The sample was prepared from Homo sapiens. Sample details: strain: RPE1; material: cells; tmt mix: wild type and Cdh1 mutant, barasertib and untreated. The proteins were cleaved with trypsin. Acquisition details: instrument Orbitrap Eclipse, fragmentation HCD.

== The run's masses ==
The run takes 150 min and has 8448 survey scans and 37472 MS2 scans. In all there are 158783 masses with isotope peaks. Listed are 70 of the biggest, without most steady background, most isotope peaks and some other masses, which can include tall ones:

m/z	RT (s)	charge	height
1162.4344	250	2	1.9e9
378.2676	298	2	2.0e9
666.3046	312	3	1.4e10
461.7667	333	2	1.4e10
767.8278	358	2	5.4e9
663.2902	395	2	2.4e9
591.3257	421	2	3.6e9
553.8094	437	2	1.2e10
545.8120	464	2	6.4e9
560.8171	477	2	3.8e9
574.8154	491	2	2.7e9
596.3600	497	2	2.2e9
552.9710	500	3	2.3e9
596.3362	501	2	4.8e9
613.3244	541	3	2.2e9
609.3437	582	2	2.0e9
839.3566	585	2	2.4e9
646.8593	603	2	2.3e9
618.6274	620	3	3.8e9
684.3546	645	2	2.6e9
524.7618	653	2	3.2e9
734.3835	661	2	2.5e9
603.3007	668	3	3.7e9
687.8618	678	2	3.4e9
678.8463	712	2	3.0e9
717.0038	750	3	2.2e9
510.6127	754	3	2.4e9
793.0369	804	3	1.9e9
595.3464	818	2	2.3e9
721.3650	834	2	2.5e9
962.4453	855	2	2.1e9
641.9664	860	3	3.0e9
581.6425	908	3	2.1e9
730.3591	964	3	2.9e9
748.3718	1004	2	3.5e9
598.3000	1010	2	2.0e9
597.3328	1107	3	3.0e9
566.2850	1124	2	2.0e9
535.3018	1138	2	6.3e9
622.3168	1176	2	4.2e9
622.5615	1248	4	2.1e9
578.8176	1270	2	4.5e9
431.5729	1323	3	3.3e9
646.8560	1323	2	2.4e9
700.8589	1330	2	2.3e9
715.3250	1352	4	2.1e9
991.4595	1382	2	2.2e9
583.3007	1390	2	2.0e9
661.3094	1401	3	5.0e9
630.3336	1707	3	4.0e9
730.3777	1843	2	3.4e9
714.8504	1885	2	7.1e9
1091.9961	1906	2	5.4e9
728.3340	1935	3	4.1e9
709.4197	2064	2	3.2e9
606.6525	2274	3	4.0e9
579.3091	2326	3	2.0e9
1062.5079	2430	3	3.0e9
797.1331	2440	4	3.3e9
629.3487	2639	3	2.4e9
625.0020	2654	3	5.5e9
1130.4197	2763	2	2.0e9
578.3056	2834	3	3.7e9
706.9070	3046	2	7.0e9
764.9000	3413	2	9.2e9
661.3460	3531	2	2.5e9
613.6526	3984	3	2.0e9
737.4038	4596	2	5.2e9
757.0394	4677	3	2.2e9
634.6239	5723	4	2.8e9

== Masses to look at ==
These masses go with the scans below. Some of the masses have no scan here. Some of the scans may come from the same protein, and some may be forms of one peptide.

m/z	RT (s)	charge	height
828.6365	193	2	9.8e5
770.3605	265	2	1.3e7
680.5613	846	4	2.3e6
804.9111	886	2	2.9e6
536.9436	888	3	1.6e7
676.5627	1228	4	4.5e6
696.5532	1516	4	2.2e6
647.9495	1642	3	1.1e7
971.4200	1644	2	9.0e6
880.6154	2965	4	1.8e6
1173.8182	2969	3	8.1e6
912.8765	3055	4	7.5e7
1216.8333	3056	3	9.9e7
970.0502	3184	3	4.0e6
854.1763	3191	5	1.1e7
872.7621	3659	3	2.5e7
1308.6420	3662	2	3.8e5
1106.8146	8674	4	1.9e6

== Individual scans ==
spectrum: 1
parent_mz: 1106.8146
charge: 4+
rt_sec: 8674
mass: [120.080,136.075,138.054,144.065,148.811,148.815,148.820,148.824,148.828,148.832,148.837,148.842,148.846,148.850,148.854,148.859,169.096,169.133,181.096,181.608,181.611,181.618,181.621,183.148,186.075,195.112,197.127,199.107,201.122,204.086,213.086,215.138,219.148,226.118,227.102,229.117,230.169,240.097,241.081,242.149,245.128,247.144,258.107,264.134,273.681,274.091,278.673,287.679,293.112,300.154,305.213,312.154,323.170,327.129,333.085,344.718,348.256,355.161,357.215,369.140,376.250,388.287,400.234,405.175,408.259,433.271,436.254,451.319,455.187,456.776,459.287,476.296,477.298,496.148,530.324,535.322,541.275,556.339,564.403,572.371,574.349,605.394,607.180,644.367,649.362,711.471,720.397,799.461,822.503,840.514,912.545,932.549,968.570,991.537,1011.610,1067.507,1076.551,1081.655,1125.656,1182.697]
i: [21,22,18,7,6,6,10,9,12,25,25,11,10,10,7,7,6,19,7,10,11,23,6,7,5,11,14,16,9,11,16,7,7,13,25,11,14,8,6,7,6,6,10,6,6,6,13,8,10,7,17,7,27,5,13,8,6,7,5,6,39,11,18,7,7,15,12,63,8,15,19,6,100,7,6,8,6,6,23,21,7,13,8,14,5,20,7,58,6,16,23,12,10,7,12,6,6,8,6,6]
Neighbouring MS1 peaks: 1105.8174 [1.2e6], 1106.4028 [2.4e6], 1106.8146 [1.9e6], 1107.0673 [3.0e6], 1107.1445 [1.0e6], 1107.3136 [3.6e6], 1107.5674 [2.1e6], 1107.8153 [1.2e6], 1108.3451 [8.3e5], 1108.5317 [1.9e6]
Explained peaks:
451.32: y1
564.40: y2
711.47: y3
840.51: y4
968.57: y5
1081.66: y6
376.25: b1
477.30: b2
574.35: b3
799.46: b5
912.55: b6
1011.61: b7
1125.66: b8
822.50: y4-H2O
459.29: b2-H2O
556.34: b3-H2O
348.26: a1
300.15: internal VEA
323.17: internal PPQ
333.09: internal C(cam)GD
405.18: internal QEF
436.25: internal PPQI
496.15: internal YC(cam)GD
535.32: internal PPQIV
649.36: internal PPQIVN
120.08: immonium F
136.08: immonium Y
305.21: cleaved tag
Hits:
* (tmtpro)-ATPPQIVNGDQYC(cam)GDYELFVEAVEQNTLQEFLK(tmtpro)	highly likely, 90%
Source protein: SH3 domain-binding glutamic acid-rich-like protein 3 (SH3BGRL3, Q9H299)

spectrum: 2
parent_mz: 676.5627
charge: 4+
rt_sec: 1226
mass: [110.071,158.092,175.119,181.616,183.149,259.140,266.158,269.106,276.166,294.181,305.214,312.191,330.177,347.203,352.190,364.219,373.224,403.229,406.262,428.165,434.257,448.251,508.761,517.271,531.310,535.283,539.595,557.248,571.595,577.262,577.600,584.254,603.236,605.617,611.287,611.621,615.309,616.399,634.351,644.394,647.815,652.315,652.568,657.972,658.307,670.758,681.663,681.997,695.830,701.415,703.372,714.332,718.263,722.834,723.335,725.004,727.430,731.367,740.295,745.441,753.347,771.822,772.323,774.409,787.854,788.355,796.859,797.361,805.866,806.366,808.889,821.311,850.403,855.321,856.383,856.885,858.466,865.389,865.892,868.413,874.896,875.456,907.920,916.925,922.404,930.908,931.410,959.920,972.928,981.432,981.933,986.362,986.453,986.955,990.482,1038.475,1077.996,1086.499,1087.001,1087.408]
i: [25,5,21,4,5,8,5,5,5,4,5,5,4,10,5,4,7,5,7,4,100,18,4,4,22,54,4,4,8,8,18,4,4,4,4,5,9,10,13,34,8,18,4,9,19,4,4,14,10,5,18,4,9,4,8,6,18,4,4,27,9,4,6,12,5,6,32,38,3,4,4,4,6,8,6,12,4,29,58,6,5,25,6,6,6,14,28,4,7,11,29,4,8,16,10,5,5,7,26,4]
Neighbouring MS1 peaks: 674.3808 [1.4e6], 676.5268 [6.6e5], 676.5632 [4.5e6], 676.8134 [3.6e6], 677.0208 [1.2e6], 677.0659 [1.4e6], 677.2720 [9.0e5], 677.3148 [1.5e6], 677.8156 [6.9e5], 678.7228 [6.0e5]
Explained peaks:
175.12: y1
276.17: y2
347.20: y3
448.25: y4
535.28: y5
634.35: y6
434.26: b1
531.31: b2
644.39: b3
745.44: b4
577.60: b12+++
611.29: b13+++
158.09: y1-NH3
259.14: y2-NH3
330.18: y3-NH3
517.27: y5-H2O
703.37: y7-H3PO4
352.19: y7-H3PO4++
774.41: y8-H3PO4
875.46: y9-H3PO4
990.48: y10-H3PO4
695.83: y13-H3PO4++
753.35: y14-H3PO4++
796.86: y15-H3PO4++
865.39: y16-H3PO4++
930.91: y17-H3PO4++
981.43: y18-H3PO4++
1086.50: y20-H3PO4++
727.43: b4-H2O
858.47: b5-H2O
986.45: b15-H3PO4++
406.26: a1
616.40: a3
269.11: internal MH
294.18: internal PLT-H2O
312.19: internal PLT
110.07: immonium H
305.21: cleaved tag
611.62: b13+++ iso1
797.36: y15-H3PO4++ iso1
865.89: y16-H3PO4++ iso1
931.41: y17-H3PO4++ iso1
986.96: b15-H3PO4++ iso1
Hits:
* (tmtpro)-EPLTMHSDREDDTAS(ph)VSTATR	almost certain, 99%
Source protein: Kin of IRRE-like protein 1 (KIRREL1, Q96J84)

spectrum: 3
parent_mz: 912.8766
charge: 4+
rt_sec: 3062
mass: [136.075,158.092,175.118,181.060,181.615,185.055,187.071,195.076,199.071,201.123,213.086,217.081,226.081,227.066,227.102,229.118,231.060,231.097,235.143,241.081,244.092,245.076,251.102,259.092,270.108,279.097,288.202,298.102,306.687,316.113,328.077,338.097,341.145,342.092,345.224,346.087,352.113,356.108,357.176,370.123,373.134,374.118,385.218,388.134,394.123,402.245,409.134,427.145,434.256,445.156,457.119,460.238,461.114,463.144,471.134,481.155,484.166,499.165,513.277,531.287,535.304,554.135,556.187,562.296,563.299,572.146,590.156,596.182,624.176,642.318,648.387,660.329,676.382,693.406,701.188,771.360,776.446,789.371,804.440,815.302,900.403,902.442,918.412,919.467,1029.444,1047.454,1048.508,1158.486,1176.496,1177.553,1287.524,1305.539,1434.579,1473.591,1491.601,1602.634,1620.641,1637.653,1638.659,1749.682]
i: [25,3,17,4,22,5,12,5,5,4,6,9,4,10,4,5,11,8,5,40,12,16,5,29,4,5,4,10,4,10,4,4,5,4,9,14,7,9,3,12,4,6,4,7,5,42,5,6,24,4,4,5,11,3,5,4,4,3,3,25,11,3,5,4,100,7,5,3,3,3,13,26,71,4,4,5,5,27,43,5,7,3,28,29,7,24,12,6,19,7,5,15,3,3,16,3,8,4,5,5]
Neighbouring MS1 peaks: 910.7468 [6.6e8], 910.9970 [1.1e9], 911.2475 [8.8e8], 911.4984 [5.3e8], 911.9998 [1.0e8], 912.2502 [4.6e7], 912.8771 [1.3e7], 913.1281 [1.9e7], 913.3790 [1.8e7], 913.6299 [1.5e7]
Explained peaks:
175.12: y1
288.20: y2
345.22: y3
402.25: y4
531.29: y5
660.33: y6
789.37: y7
918.41: y8
1047.45: y9
1176.50: y10
1305.54: y11
1434.58: y12
1491.60: y13
1620.64: y14
1749.68: y15
434.26: b1
563.30: b2
676.38: b3
804.44: b4
919.47: b5
1048.51: b6
1177.55: b7
1637.65: b11
158.09: y1-NH3
385.22: y4-NH3
513.28: y5-H2O
642.32: y6-H2O
771.36: y7-H2O
900.40: y8-H2O
1029.44: y9-H2O
1158.49: y10-H2O
1287.52: y11-H2O
1473.59: y13-H2O
1602.63: y14-H2O
902.44: b5-NH3
535.30: a2
648.39: a3
776.45: a4
187.07: internal EG
201.12: internal VE-CO
217.08: internal DE-CO
227.07: internal DE-H2O
229.12: internal VE
231.06: internal DD
231.10: internal EE-CO
241.08: internal EE-H2O
244.09: internal QD
245.08: internal DE
251.10: internal DY-CO
259.09: internal EE
279.10: internal DY
298.10: internal EEG-H2O
316.11: internal EEG
346.09: internal DDD
356.11: internal DEE-H2O
357.18: internal IQD
370.12: internal EEE-H2O
373.13: internal QDE
374.12: internal DEE
388.13: internal EEE
394.12: internal DDY
445.16: internal EEGE
461.11: internal DDDD
136.08: immonium Y
1638.66: b11 iso1
Hits:
* (tmtpro)-EEIQDEEDDDDYVEEGEEEEEEEEGGLR	almost certain, 99%
Source protein: Acidic leucine-rich nuclear phosphoprotein 32 family member E (ANP32E, Q9BTT0)

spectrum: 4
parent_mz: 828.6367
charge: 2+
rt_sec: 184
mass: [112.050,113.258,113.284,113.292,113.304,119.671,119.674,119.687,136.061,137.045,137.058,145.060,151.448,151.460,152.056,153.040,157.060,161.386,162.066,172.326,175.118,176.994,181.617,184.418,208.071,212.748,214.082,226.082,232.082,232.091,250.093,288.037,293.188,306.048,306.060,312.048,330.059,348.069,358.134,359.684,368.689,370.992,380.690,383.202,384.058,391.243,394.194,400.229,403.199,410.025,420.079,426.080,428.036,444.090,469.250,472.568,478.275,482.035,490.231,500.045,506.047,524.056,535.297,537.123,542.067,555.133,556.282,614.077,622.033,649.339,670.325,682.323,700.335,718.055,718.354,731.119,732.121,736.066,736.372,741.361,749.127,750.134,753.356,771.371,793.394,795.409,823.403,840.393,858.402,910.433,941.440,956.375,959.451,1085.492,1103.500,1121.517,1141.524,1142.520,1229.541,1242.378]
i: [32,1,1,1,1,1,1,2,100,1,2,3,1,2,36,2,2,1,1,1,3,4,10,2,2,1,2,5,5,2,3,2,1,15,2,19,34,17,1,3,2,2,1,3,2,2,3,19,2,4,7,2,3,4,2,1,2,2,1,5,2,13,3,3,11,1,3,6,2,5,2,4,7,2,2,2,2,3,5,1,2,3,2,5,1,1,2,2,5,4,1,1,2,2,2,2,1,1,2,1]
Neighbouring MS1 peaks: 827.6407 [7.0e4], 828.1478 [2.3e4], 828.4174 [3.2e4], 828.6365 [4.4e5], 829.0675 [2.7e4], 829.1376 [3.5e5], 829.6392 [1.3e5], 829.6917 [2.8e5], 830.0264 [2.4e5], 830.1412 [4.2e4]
Explained peaks: none
Hits: none found

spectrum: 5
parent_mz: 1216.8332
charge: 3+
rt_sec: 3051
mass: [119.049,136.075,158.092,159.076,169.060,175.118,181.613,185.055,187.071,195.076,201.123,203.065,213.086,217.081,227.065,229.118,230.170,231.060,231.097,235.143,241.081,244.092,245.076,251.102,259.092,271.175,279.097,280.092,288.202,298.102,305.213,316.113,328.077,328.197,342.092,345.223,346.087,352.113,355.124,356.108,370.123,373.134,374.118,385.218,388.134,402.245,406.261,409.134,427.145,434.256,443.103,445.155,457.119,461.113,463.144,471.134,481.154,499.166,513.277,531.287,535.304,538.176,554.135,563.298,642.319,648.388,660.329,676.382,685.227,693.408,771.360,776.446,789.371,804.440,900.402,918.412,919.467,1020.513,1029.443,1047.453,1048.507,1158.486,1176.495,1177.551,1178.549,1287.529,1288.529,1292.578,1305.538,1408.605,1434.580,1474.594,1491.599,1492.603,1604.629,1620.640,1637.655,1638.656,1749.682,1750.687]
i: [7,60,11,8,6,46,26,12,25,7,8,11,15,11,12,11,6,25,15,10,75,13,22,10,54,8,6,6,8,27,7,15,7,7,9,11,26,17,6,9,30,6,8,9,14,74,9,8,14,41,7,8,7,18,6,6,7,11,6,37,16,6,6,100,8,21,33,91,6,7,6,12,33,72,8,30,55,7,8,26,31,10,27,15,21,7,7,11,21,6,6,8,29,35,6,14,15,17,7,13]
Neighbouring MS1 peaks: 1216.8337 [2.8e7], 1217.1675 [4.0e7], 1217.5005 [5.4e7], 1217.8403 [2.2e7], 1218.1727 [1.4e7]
Same neutral mass as scan 3, in a different charge state and at about the same time. Recurring here: scan 3's y8, y9, y10, y11, y12, y13, y14 and y15.
Explained peaks:
175.12: y1
288.20: y2
345.22: y3
402.25: y4
531.29: y5
660.33: y6
789.37: y7
918.41: y8
1047.45: y9
1176.50: y10
1305.54: y11
1434.58: y12
1491.60: y13
1620.64: y14
1749.68: y15
434.26: b1
563.30: b2
676.38: b3
804.44: b4
919.47: b5
1048.51: b6
1177.55: b7
1292.58: b8
1637.66: b11
158.09: y1-NH3
271.18: y2-NH3
328.20: y3-NH3
385.22: y4-NH3
513.28: y5-H2O
642.32: y6-H2O
771.36: y7-H2O
900.40: y8-H2O
1029.44: y9-H2O
1158.49: y10-H2O
1287.53: y11-H2O
406.26: a1
535.30: a2
648.39: a3
776.45: a4
1020.51: a6
159.08: internal EG-CO
169.06: internal EG-H2O
187.07: internal EG
201.12: internal VE-CO
203.07: internal DD-CO
217.08: internal DE-CO
227.07: internal DE-H2O
229.12: internal VE
231.06: internal DD
231.10: internal EE-CO
241.08: internal EE-H2O
244.09: internal QD
245.08: internal DE
251.10: internal DY-CO
259.09: internal EE
279.10: internal DY
298.10: internal EEG-H2O
316.11: internal EEG
346.09: internal DDD
355.12: internal QDE-H2O
356.11: internal DEE-H2O
370.12: internal EEE-H2O
373.13: internal QDE
374.12: internal DEE
388.13: internal EEE
445.16: internal EEGE
461.11: internal DDDD
136.08: immonium Y
305.21: cleaved tag
1178.55: b7 iso1
1288.53: y11-H2O iso1
1492.60: y13 iso1
1638.66: b11 iso1
1750.69: y15 iso1
Hits:
* (tmtpro)-EEIQDEEDDDDYVEEGEEEEEEEEGGLR	almost certain, 99%
Source protein: Acidic leucine-rich nuclear phosphoprotein 32 family member E (ANP32E, Q9BTT0)

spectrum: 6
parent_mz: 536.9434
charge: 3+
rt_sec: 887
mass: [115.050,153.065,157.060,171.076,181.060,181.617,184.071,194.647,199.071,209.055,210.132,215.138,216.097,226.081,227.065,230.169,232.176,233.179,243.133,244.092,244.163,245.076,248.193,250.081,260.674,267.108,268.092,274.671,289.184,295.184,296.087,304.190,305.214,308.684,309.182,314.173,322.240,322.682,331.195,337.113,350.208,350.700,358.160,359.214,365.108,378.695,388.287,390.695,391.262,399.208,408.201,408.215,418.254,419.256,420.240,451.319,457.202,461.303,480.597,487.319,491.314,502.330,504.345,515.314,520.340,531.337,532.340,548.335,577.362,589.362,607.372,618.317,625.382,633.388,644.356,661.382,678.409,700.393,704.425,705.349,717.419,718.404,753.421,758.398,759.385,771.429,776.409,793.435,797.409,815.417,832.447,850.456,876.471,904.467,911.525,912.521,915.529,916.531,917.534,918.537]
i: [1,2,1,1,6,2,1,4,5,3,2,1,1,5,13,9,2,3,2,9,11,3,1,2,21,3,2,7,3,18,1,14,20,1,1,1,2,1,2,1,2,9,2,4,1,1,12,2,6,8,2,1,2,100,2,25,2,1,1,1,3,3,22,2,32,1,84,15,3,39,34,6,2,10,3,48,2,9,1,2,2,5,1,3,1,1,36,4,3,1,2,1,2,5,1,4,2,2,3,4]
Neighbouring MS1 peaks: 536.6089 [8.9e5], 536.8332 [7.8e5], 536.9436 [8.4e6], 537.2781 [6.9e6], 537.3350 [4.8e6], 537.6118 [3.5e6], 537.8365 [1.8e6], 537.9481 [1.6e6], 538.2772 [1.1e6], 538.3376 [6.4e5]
Explained peaks:
451.32: y1
618.32: y2
705.35: y3
419.26: b1
532.34: b2
661.38: b3
776.41: b4
904.47: b5
520.34: y2-H3PO4
260.67: y2-H3PO4++
607.37: y3-H3PO4
304.19: y3-H3PO4++
408.20: y4-H2O++
850.46: y5-H3PO4
515.31: b2-NH3
644.36: b3-NH3
758.40: b4-H2O
759.39: b4-NH3
391.26: a1
504.35: a2
633.39: a3
876.47: a5
215.14: internal LE-CO
216.10: internal QS
227.07: internal ED-H2O
243.13: internal LE
244.09: internal DQ
245.08: internal ED
358.16: internal LED
305.21: cleaved tag
Hits:
* (tmtpro)-NLEDQSS(ph)K(tmtpro)	almost certain, 99%
Source protein: Raftlin (RFTN1, Q14699)

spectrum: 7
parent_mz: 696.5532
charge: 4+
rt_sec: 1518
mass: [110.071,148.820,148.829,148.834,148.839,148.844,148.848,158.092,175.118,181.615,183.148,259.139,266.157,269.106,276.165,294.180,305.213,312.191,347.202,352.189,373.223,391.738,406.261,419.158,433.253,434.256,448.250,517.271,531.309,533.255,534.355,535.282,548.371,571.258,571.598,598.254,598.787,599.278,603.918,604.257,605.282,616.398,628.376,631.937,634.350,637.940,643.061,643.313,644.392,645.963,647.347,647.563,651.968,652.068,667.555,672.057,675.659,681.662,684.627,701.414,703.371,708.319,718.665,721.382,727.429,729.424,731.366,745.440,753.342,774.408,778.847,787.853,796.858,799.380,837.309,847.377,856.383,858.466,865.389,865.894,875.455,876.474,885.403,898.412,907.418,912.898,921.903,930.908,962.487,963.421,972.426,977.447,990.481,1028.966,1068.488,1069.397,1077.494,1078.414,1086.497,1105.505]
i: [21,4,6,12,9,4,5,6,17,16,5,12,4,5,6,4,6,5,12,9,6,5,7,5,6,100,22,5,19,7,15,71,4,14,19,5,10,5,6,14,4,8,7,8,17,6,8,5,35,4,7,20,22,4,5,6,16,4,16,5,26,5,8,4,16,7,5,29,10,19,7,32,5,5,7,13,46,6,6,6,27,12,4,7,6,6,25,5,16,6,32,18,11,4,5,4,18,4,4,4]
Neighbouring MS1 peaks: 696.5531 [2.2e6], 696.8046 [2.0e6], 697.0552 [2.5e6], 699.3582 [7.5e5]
Relative to scan 2, this peptide measures about 79.96 Da heavier. The peaks in common include scan 2's b3, b4, y1, y2, y3, y4, y5 and y6. Moved by the same mass, divided by the ion's charge: scan 2's b12+++ to 604.26, b13+++ to 637.94.
Explained peaks:
175.12: y1
276.17: y2
347.20: y3
448.25: y4
535.28: y5
634.35: y6
434.26: b1
531.31: b2
644.39: b3
745.44: b4
876.47: b5
604.26: b12+++
637.94: b13+++
158.09: y1-NH3
259.14: y2-NH3
517.27: y5-H2O
703.37: y7-H3PO4
352.19: y7-H3PO4++
774.41: y8-H3PO4
875.46: y9-H3PO4
990.48: y10-H3PO4
1105.51: y11-H3PO4
753.34: y14-H3PO4++
727.43: b4-H2O
858.47: b5-H2O
799.38: b11-H3PO4++
907.42: b13-H3PO4++
406.26: a1
616.40: a3
672.06: parent-H3PO4++++
269.11: internal MH
294.18: internal PLT-H2O
312.19: internal PLT
110.07: immonium H
305.21: cleaved tag
Hits:
* (tmtpro)-EPLTMHS(ph)DREDDTAS(ph)VSTATR	highly likely, 95%
Source protein: Kin of IRRE-like protein 1 (KIRREL1, Q96J84)

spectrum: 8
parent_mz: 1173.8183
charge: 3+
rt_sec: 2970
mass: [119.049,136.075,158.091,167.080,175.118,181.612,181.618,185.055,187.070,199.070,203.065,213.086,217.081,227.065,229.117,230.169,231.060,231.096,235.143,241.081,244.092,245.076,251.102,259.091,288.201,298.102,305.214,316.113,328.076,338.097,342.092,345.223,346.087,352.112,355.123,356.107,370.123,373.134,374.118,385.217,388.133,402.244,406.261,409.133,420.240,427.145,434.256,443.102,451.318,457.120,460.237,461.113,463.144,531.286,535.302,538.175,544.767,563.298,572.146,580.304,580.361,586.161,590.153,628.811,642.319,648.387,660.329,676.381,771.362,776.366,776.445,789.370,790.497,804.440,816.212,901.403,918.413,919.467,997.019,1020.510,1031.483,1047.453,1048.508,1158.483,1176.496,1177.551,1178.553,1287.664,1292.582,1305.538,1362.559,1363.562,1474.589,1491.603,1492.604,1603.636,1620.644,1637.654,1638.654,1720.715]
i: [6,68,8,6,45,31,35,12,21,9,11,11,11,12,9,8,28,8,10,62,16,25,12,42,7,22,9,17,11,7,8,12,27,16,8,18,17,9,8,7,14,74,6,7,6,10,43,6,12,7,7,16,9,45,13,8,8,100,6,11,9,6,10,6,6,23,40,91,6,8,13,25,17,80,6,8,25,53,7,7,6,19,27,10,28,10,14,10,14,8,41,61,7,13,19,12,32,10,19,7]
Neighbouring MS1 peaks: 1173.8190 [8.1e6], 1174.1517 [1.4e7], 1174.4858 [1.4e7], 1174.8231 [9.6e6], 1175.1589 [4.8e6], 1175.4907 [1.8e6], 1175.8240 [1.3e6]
Compared with scan 3, the neutral mass is about 129.04 Da lighter. Recurring here: scan 3's y6, y7, y8, y9, y10, y11, y13 and y14. Moved by the same mass: that scan's b6 to 919.47 (b5 here), b7 to 1048.51 (b6 here).
Explained peaks:
175.12: y1
288.20: y2
345.22: y3
402.24: y4
531.29: y5
660.33: y6
789.37: y7
918.41: y8
1047.45: y9
1176.50: y10
1305.54: y11
1491.60: y13
1620.64: y14
434.26: b1
919.47: b5
1048.51: b6
158.09: y1-NH3
385.22: y4-NH3
642.32: y6-H2O
771.36: y7-H2O
1158.48: y10-H2O
1031.48: b6-NH3
406.26: a1
1020.51: a6
244.09: internal EGG
298.10: internal EEG-H2O
316.11: internal EEG
346.09: internal DDD
355.12: internal QDE-H2O
356.11: internal DEE-H2O
370.12: internal EEE-H2O
373.13: internal QDE
374.12: internal DEE
388.13: internal EEE
461.11: internal DDDD
136.08: immonium Y
305.21: cleaved tag
1492.60: y13 iso1
Hits:
* (tmtpro)-EIQDEEDDDDYVEEGEEEEEEEEGGLR	highly likely, 95%
Source protein: Acidic leucine-rich nuclear phosphoprotein 32 family member E (ANP32E, Q9BTT0)

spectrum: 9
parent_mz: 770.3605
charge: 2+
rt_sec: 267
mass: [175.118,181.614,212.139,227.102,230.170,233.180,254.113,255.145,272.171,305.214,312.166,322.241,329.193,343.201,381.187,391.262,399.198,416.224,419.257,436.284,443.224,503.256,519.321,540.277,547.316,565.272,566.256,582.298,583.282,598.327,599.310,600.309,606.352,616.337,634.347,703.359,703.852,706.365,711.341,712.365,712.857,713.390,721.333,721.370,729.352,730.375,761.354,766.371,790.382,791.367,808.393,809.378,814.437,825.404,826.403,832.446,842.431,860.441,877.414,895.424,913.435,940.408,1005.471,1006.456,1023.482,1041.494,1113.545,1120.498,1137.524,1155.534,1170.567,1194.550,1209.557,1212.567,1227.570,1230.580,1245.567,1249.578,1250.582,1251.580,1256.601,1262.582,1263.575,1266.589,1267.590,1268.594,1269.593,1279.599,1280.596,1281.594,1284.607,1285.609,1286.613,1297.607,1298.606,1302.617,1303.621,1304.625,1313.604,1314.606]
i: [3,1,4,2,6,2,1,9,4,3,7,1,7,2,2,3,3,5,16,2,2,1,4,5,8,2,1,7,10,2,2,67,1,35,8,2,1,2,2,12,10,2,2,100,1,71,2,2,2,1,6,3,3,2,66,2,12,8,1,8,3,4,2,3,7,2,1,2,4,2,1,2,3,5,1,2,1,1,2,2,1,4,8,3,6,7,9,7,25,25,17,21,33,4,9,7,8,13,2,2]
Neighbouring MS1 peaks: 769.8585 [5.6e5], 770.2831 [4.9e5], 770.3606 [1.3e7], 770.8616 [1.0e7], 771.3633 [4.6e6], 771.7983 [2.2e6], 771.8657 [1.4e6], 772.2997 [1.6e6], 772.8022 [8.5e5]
Explained peaks:
175.12: y1
272.17: y2
329.19: y3
416.22: y4
503.26: y5
600.31: y6
729.35: y7
826.40: y8
419.26: b1
547.32: b2
940.41: b5
255.15: y2-NH3
312.17: y3-NH3
399.20: y4-NH3
582.30: y6-H2O
583.28: y6-NH3
711.34: y7-H2O
808.39: y8-H2O
809.38: y8-NH3
895.42: y9-H3PO4
1023.48: y10-H3PO4
616.34: b3-H3PO4
713.39: b4-H3PO4
842.43: b5-H3PO4
1113.55: b8-H3PO4
1170.57: b9-H3PO4
391.26: a1
519.32: a2
721.37: parent-H3PO4++
761.35: parent-H2O++
227.10: internal PE
305.21: cleaved tag
Hits:
* (tmtpro)-NQS(ph)PEPSSGPR	almost certain, 99%
Source protein: Raftlin (RFTN1, Q14699)

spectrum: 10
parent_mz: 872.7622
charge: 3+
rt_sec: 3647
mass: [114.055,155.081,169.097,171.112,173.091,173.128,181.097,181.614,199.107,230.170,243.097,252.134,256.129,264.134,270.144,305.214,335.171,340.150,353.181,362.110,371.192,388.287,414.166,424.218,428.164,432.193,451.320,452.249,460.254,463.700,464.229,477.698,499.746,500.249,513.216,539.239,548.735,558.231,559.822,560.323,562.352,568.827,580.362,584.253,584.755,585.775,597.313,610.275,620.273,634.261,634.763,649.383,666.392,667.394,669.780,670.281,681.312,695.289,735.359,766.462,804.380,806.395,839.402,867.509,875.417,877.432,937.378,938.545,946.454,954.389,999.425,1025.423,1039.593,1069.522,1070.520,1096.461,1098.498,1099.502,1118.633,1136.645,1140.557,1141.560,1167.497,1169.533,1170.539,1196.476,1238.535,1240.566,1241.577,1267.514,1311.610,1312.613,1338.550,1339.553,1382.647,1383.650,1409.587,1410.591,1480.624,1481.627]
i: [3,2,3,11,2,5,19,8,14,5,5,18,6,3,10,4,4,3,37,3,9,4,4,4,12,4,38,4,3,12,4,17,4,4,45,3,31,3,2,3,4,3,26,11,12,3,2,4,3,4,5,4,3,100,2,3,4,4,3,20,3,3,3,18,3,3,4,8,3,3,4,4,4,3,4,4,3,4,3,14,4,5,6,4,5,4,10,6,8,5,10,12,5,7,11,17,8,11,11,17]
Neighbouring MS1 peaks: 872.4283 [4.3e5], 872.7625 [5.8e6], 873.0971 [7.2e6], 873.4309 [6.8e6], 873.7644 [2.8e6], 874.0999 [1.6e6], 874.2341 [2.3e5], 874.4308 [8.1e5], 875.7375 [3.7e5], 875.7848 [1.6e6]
Explained peaks:
451.32: y1
580.36: y2
667.39: y3
766.46: y4
867.51: y5
938.55: y6
1039.59: y7
1136.65: y8
568.83: y8++
114.06: b1
243.10: b2
340.15: b3
937.38: b8
1196.48: b10
1267.51: b11
634.26: b11++
1338.55: b12
669.78: b12++
1409.59: b13
1480.62: b14
562.35: y2-H2O
649.38: y3-H2O
1118.63: y8-H2O
559.82: y8-H2O++
839.40: b8-H3PO4
999.43: b9-H3PO4
1098.50: b10-H3PO4
1169.53: b11-H3PO4
1240.57: b12-H3PO4
1311.61: b13-H3PO4
1382.65: b14-H3PO4
252.13: internal APT-H2O
270.14: internal APT
362.11: internal PPS(ph)
371.19: internal PTAT
558.23: internal PPS(ph)PV
695.29: internal PPS(ph)PVH
305.21: cleaved tag
560.32: y8-H2O++ iso1
634.76: b11++ iso1
670.28: b12++ iso1
1099.50: b10-H3PO4 iso1
1170.54: b11-H3PO4 iso1
1241.58: b12-H3PO4 iso1
1312.61: b13-H3PO4 iso1
1339.55: b12 iso1
1383.65: b14-H3PO4 iso1
1410.59: b13 iso1
1481.63: b14 iso1
Hits:
* (ac)-AEPPS(ph)PVHC(cam)VAAAAPTATVSEK(tmtpro)	almost certain, 99%
Source protein: Lysine-specific demethylase RSBN1L (RSBN1L, Q6PCB5)

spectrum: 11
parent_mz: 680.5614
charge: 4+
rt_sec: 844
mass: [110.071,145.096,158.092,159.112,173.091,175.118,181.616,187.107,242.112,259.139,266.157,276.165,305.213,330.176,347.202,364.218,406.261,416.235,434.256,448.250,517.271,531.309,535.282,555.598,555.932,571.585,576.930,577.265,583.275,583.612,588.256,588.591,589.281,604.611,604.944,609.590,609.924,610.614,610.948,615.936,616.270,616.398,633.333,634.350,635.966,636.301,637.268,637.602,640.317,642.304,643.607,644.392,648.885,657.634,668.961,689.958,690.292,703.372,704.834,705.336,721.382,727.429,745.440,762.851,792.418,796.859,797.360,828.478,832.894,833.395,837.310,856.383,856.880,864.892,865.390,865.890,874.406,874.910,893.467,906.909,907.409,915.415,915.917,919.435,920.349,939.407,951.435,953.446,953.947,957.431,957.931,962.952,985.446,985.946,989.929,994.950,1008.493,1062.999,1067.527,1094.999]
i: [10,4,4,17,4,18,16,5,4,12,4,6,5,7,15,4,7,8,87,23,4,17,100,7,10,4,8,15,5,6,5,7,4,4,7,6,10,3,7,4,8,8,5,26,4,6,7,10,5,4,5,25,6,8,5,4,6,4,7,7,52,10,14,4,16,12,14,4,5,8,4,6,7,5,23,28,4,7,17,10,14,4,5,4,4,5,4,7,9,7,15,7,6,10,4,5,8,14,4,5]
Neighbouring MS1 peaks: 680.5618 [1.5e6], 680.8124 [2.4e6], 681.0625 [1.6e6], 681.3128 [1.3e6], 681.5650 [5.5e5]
Relative to scan 2, the neutral mass is about 15.99 Da heavier. Recurring here: that scan's b3, b4, y1, y2, y3, y4, y5 and y6.
Explained peaks:
175.12: y1
276.17: y2
347.20: y3
448.25: y4
535.28: y5
634.35: y6
721.38: y7
792.42: y8
893.47: y9
1008.49: y10
704.83: y13++
609.92: y16+++
434.26: b1
531.31: b2
644.39: b3
745.44: b4
609.59: b12+++
158.09: y1-NH3
259.14: y2-NH3
330.18: y3-NH3
517.27: y5-H2O
703.37: y7-H2O
796.86: y15-H3PO4++
865.39: y16-H3PO4++
727.43: b4-H2O
828.48: b5-CH4SO
864.89: b12-H3PO4++
915.42: b13-H3PO4++
406.26: a1
616.40: a3
145.10: internal TA-CO
159.11: internal SV-CO
173.09: internal TA
187.11: internal SV
110.07: immonium H
305.21: cleaved tag
705.34: y13++ iso1
797.36: y15-H3PO4++ iso1
865.89: y16-H3PO4++ iso1
915.92: b13-H3PO4++ iso1
Hits:
* (tmtpro)-EPLTM(ox)HS(ph)DREDDTASVSTATR	almost certain, 98%
Source protein: Kin of IRRE-like protein 1 (KIRREL1, Q96J84)

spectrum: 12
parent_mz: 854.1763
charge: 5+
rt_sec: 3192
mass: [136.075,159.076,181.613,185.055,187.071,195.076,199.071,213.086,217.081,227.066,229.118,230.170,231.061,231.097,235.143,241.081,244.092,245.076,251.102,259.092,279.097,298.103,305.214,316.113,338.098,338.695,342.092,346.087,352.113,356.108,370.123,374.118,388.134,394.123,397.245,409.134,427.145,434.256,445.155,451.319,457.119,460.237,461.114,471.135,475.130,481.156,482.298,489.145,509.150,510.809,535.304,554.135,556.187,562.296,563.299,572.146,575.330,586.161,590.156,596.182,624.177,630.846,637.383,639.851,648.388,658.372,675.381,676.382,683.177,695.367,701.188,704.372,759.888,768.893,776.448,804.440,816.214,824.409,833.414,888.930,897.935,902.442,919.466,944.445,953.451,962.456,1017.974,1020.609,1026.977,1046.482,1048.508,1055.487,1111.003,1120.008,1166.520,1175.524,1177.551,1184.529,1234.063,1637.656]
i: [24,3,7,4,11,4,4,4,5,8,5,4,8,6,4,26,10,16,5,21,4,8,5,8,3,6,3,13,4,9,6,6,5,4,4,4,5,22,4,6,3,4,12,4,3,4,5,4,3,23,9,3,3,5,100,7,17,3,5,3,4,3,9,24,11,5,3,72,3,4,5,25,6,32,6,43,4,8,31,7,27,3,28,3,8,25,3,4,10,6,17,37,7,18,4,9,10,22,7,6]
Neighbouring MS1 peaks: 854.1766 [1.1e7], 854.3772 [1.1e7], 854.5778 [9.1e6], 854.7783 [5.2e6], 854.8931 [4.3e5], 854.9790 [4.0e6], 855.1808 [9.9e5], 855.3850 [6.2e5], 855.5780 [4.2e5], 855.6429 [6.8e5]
Against scan 5, the neutral mass is about 618.37 Da heavier. Shared peaks include scan 5's b1, b2, b3, b4, b5, b6, b7 and b11. Moved by the same mass: that scan's y4 to 1020.61 (y7 here).
Explained peaks:
451.32: y1
637.38: y3
397.25: y4++
482.30: y6++
1020.61: y7
510.81: y7++
575.33: y8++
639.85: y9++
704.37: y10++
768.89: y11++
833.41: y12++
897.94: y13++
962.46: y14++
1026.98: y15++
1055.49: y16++
1120.01: y17++
1184.53: y18++
1234.06: y19++
434.26: b1
563.30: b2
676.38: b3
804.44: b4
919.47: b5
1048.51: b6
1177.55: b7
1637.66: b11
630.85: y9-H2O++
695.37: y10-H2O++
759.89: y11-H2O++
824.41: y12-H2O++
888.93: y13-H2O++
953.45: y14-H2O++
1017.97: y15-H2O++
1046.48: y16-H2O++
1111.00: y17-H2O++
1175.52: y18-H2O++
658.37: b3-H2O
902.44: b5-NH3
535.30: a2
648.39: a3
776.45: a4
159.08: internal EG-CO
187.07: internal EG
217.08: internal DE-CO
227.07: internal DE-H2O
229.12: internal VE
231.06: internal DD
231.10: internal EE-CO
241.08: internal EE-H2O
244.09: internal QD
245.08: internal DE
251.10: internal DY-CO
259.09: internal EE
279.10: internal DY
298.10: internal EEG-H2O
316.11: internal EEG
346.09: internal DDD
356.11: internal DEE-H2O
370.12: internal EEE-H2O
374.12: internal DEE
388.13: internal EEE
394.12: internal DDY
445.16: internal EEGE
461.11: internal DDDD
475.13: internal EDDD
489.15: internal DEED
509.15: internal DDDY
136.08: immonium Y
305.21: cleaved tag
Hits:
* (tmtpro)-EEIQDEEDDDDYVEEGEEEEEEEEGGLRGEK(tmtpro)	almost certain, 99%
Source protein: Acidic leucine-rich nuclear phosphoprotein 32 family member E (ANP32E, Q9BTT0)

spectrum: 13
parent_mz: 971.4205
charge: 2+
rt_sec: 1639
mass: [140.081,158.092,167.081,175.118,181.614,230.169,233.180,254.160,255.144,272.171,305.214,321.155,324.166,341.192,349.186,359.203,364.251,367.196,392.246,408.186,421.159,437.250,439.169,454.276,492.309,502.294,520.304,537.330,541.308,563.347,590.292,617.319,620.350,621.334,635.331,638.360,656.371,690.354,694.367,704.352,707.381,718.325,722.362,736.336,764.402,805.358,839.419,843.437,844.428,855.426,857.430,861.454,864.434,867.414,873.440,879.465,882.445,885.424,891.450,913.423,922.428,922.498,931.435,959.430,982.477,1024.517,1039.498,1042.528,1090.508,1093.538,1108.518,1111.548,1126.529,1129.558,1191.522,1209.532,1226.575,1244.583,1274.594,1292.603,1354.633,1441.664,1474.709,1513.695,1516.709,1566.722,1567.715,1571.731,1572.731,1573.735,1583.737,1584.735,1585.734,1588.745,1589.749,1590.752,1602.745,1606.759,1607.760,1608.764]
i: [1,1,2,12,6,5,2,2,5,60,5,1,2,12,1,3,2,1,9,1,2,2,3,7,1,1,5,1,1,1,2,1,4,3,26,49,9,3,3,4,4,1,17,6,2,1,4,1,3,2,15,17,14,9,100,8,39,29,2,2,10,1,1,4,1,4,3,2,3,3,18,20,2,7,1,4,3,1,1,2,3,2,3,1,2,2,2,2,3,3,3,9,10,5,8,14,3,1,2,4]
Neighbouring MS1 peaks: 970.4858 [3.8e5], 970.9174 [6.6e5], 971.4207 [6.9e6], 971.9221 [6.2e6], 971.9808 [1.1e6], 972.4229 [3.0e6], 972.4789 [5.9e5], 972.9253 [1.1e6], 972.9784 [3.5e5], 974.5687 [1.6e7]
Explained peaks:
175.12: y1
272.17: y2
439.17: y3
736.34: y6
392.25: b1
520.30: b2
635.33: b3
722.36: b4
885.42: b5
982.48: b6
1039.50: b7
158.09: y1-NH3
254.16: y2-H2O
255.14: y2-NH3
341.19: y3-H3PO4
421.16: y3-H2O
454.28: y4-H3PO4
541.31: y5-H3PO4
638.36: y6-H3PO4
718.33: y6-H2O
805.36: y7-H3PO4
959.43: y9-H3PO4
1209.53: y11-H3PO4
502.29: b2-H2O
617.32: b3-H2O
704.35: b4-H2O
867.41: b5-H2O
1108.52: b8-H3PO4
1292.60: b10-H3PO4
364.25: a1
492.31: a2
694.37: a4
857.43: a5
922.43: parent-H3PO4++
305.21: cleaved tag
Hits:
* (tmtpro)-SQDSYPGS(ph)PSLS(ph)PR	almost certain, 99%
Source protein: Ran-binding protein 10 (RANBP10, Q6VN20)

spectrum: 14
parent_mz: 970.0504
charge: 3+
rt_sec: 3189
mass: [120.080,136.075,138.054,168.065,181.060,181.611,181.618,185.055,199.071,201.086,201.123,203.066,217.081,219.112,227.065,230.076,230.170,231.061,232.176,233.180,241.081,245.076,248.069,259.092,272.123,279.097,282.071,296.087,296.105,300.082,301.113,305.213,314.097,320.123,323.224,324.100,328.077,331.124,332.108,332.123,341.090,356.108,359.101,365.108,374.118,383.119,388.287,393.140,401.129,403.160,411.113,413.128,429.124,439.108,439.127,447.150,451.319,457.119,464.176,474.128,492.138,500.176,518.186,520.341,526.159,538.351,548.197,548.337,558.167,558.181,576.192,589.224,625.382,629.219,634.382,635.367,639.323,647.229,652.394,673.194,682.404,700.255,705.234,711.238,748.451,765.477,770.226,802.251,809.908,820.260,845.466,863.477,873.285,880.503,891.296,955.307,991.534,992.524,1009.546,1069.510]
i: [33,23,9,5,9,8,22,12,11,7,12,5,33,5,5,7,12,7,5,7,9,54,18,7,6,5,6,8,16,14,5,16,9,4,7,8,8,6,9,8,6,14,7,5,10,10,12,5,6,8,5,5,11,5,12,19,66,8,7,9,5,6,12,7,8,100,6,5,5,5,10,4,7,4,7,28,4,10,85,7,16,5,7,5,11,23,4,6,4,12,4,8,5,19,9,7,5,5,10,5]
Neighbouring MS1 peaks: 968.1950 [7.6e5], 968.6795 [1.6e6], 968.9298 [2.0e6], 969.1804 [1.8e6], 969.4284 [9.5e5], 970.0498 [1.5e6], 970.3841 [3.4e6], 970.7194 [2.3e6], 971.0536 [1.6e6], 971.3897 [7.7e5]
Explained peaks: none
Hits: unassigned

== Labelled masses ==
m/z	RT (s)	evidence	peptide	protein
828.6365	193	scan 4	unassigned	-
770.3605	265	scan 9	(tmtpro)-NQS(ph)PEPSSGPR	RFTN1
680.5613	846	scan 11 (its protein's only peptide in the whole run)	(tmtpro)-EPLTM(ox)HS(ph)DREDDTASVSTATR	KIRREL1 (rests on one peptide)
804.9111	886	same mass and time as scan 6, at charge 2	(tmtpro)-NLEDQSS(ph)K(tmtpro)	RFTN1
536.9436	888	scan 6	(tmtpro)-NLEDQSS(ph)K(tmtpro)	RFTN1
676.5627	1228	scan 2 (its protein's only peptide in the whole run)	(tmtpro)-EPLTMHSDREDDTAS(ph)VSTATR	KIRREL1 (rests on one peptide)
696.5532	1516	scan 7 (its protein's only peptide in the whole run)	(tmtpro)-EPLTMHS(ph)DREDDTAS(ph)VSTATR	KIRREL1 (rests on one peptide)
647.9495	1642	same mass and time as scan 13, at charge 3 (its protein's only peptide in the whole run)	(tmtpro)-SQDSYPGS(ph)PSLS(ph)PR	RANBP10 (rests on one peptide)
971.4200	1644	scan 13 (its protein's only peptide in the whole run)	(tmtpro)-SQDSYPGS(ph)PSLS(ph)PR	RANBP10 (rests on one peptide)
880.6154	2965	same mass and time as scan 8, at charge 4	(tmtpro)-EIQDEEDDDDYVEEGEEEEEEEEGGLR	ANP32E
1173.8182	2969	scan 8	(tmtpro)-EIQDEEDDDDYVEEGEEEEEEEEGGLR	ANP32E
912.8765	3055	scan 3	(tmtpro)-EEIQDEEDDDDYVEEGEEEEEEEEGGLR	ANP32E
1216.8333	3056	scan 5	(tmtpro)-EEIQDEEDDDDYVEEGEEEEEEEEGGLR	ANP32E
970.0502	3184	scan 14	unassigned	-
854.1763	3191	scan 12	(tmtpro)-EEIQDEEDDDDYVEEGEEEEEEEEGGLRGEK(tmtpro)	ANP32E
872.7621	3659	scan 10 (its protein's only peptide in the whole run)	(ac)-AEPPS(ph)PVHC(cam)VAAAAPTATVSEK(tmtpro)	RSBN1L (rests on one peptide)
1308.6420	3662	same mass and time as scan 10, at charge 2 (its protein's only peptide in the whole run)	(ac)-AEPPS(ph)PVHC(cam)VAAAAPTATVSEK(tmtpro)	RSBN1L (rests on one peptide)
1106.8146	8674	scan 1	(tmtpro)-ATPPQIVNGDQYC(cam)GDYELFVEAVEQNTLQEFLK(tmtpro)	SH3BGRL3

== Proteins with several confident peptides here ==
- Scans 3, 5, 8 and 12: 3 peptides of Acidic leucine-rich nuclear phosphoprotein 32 family member E (ANP32E, Q9BTT0). These scans cover residues 224-254 of its 268 residues.
- Scans 6 and 9: 2 peptides of Raftlin (RFTN1, Q14699). These scans cover residues 218-228 and 480-487 of its 578 residues.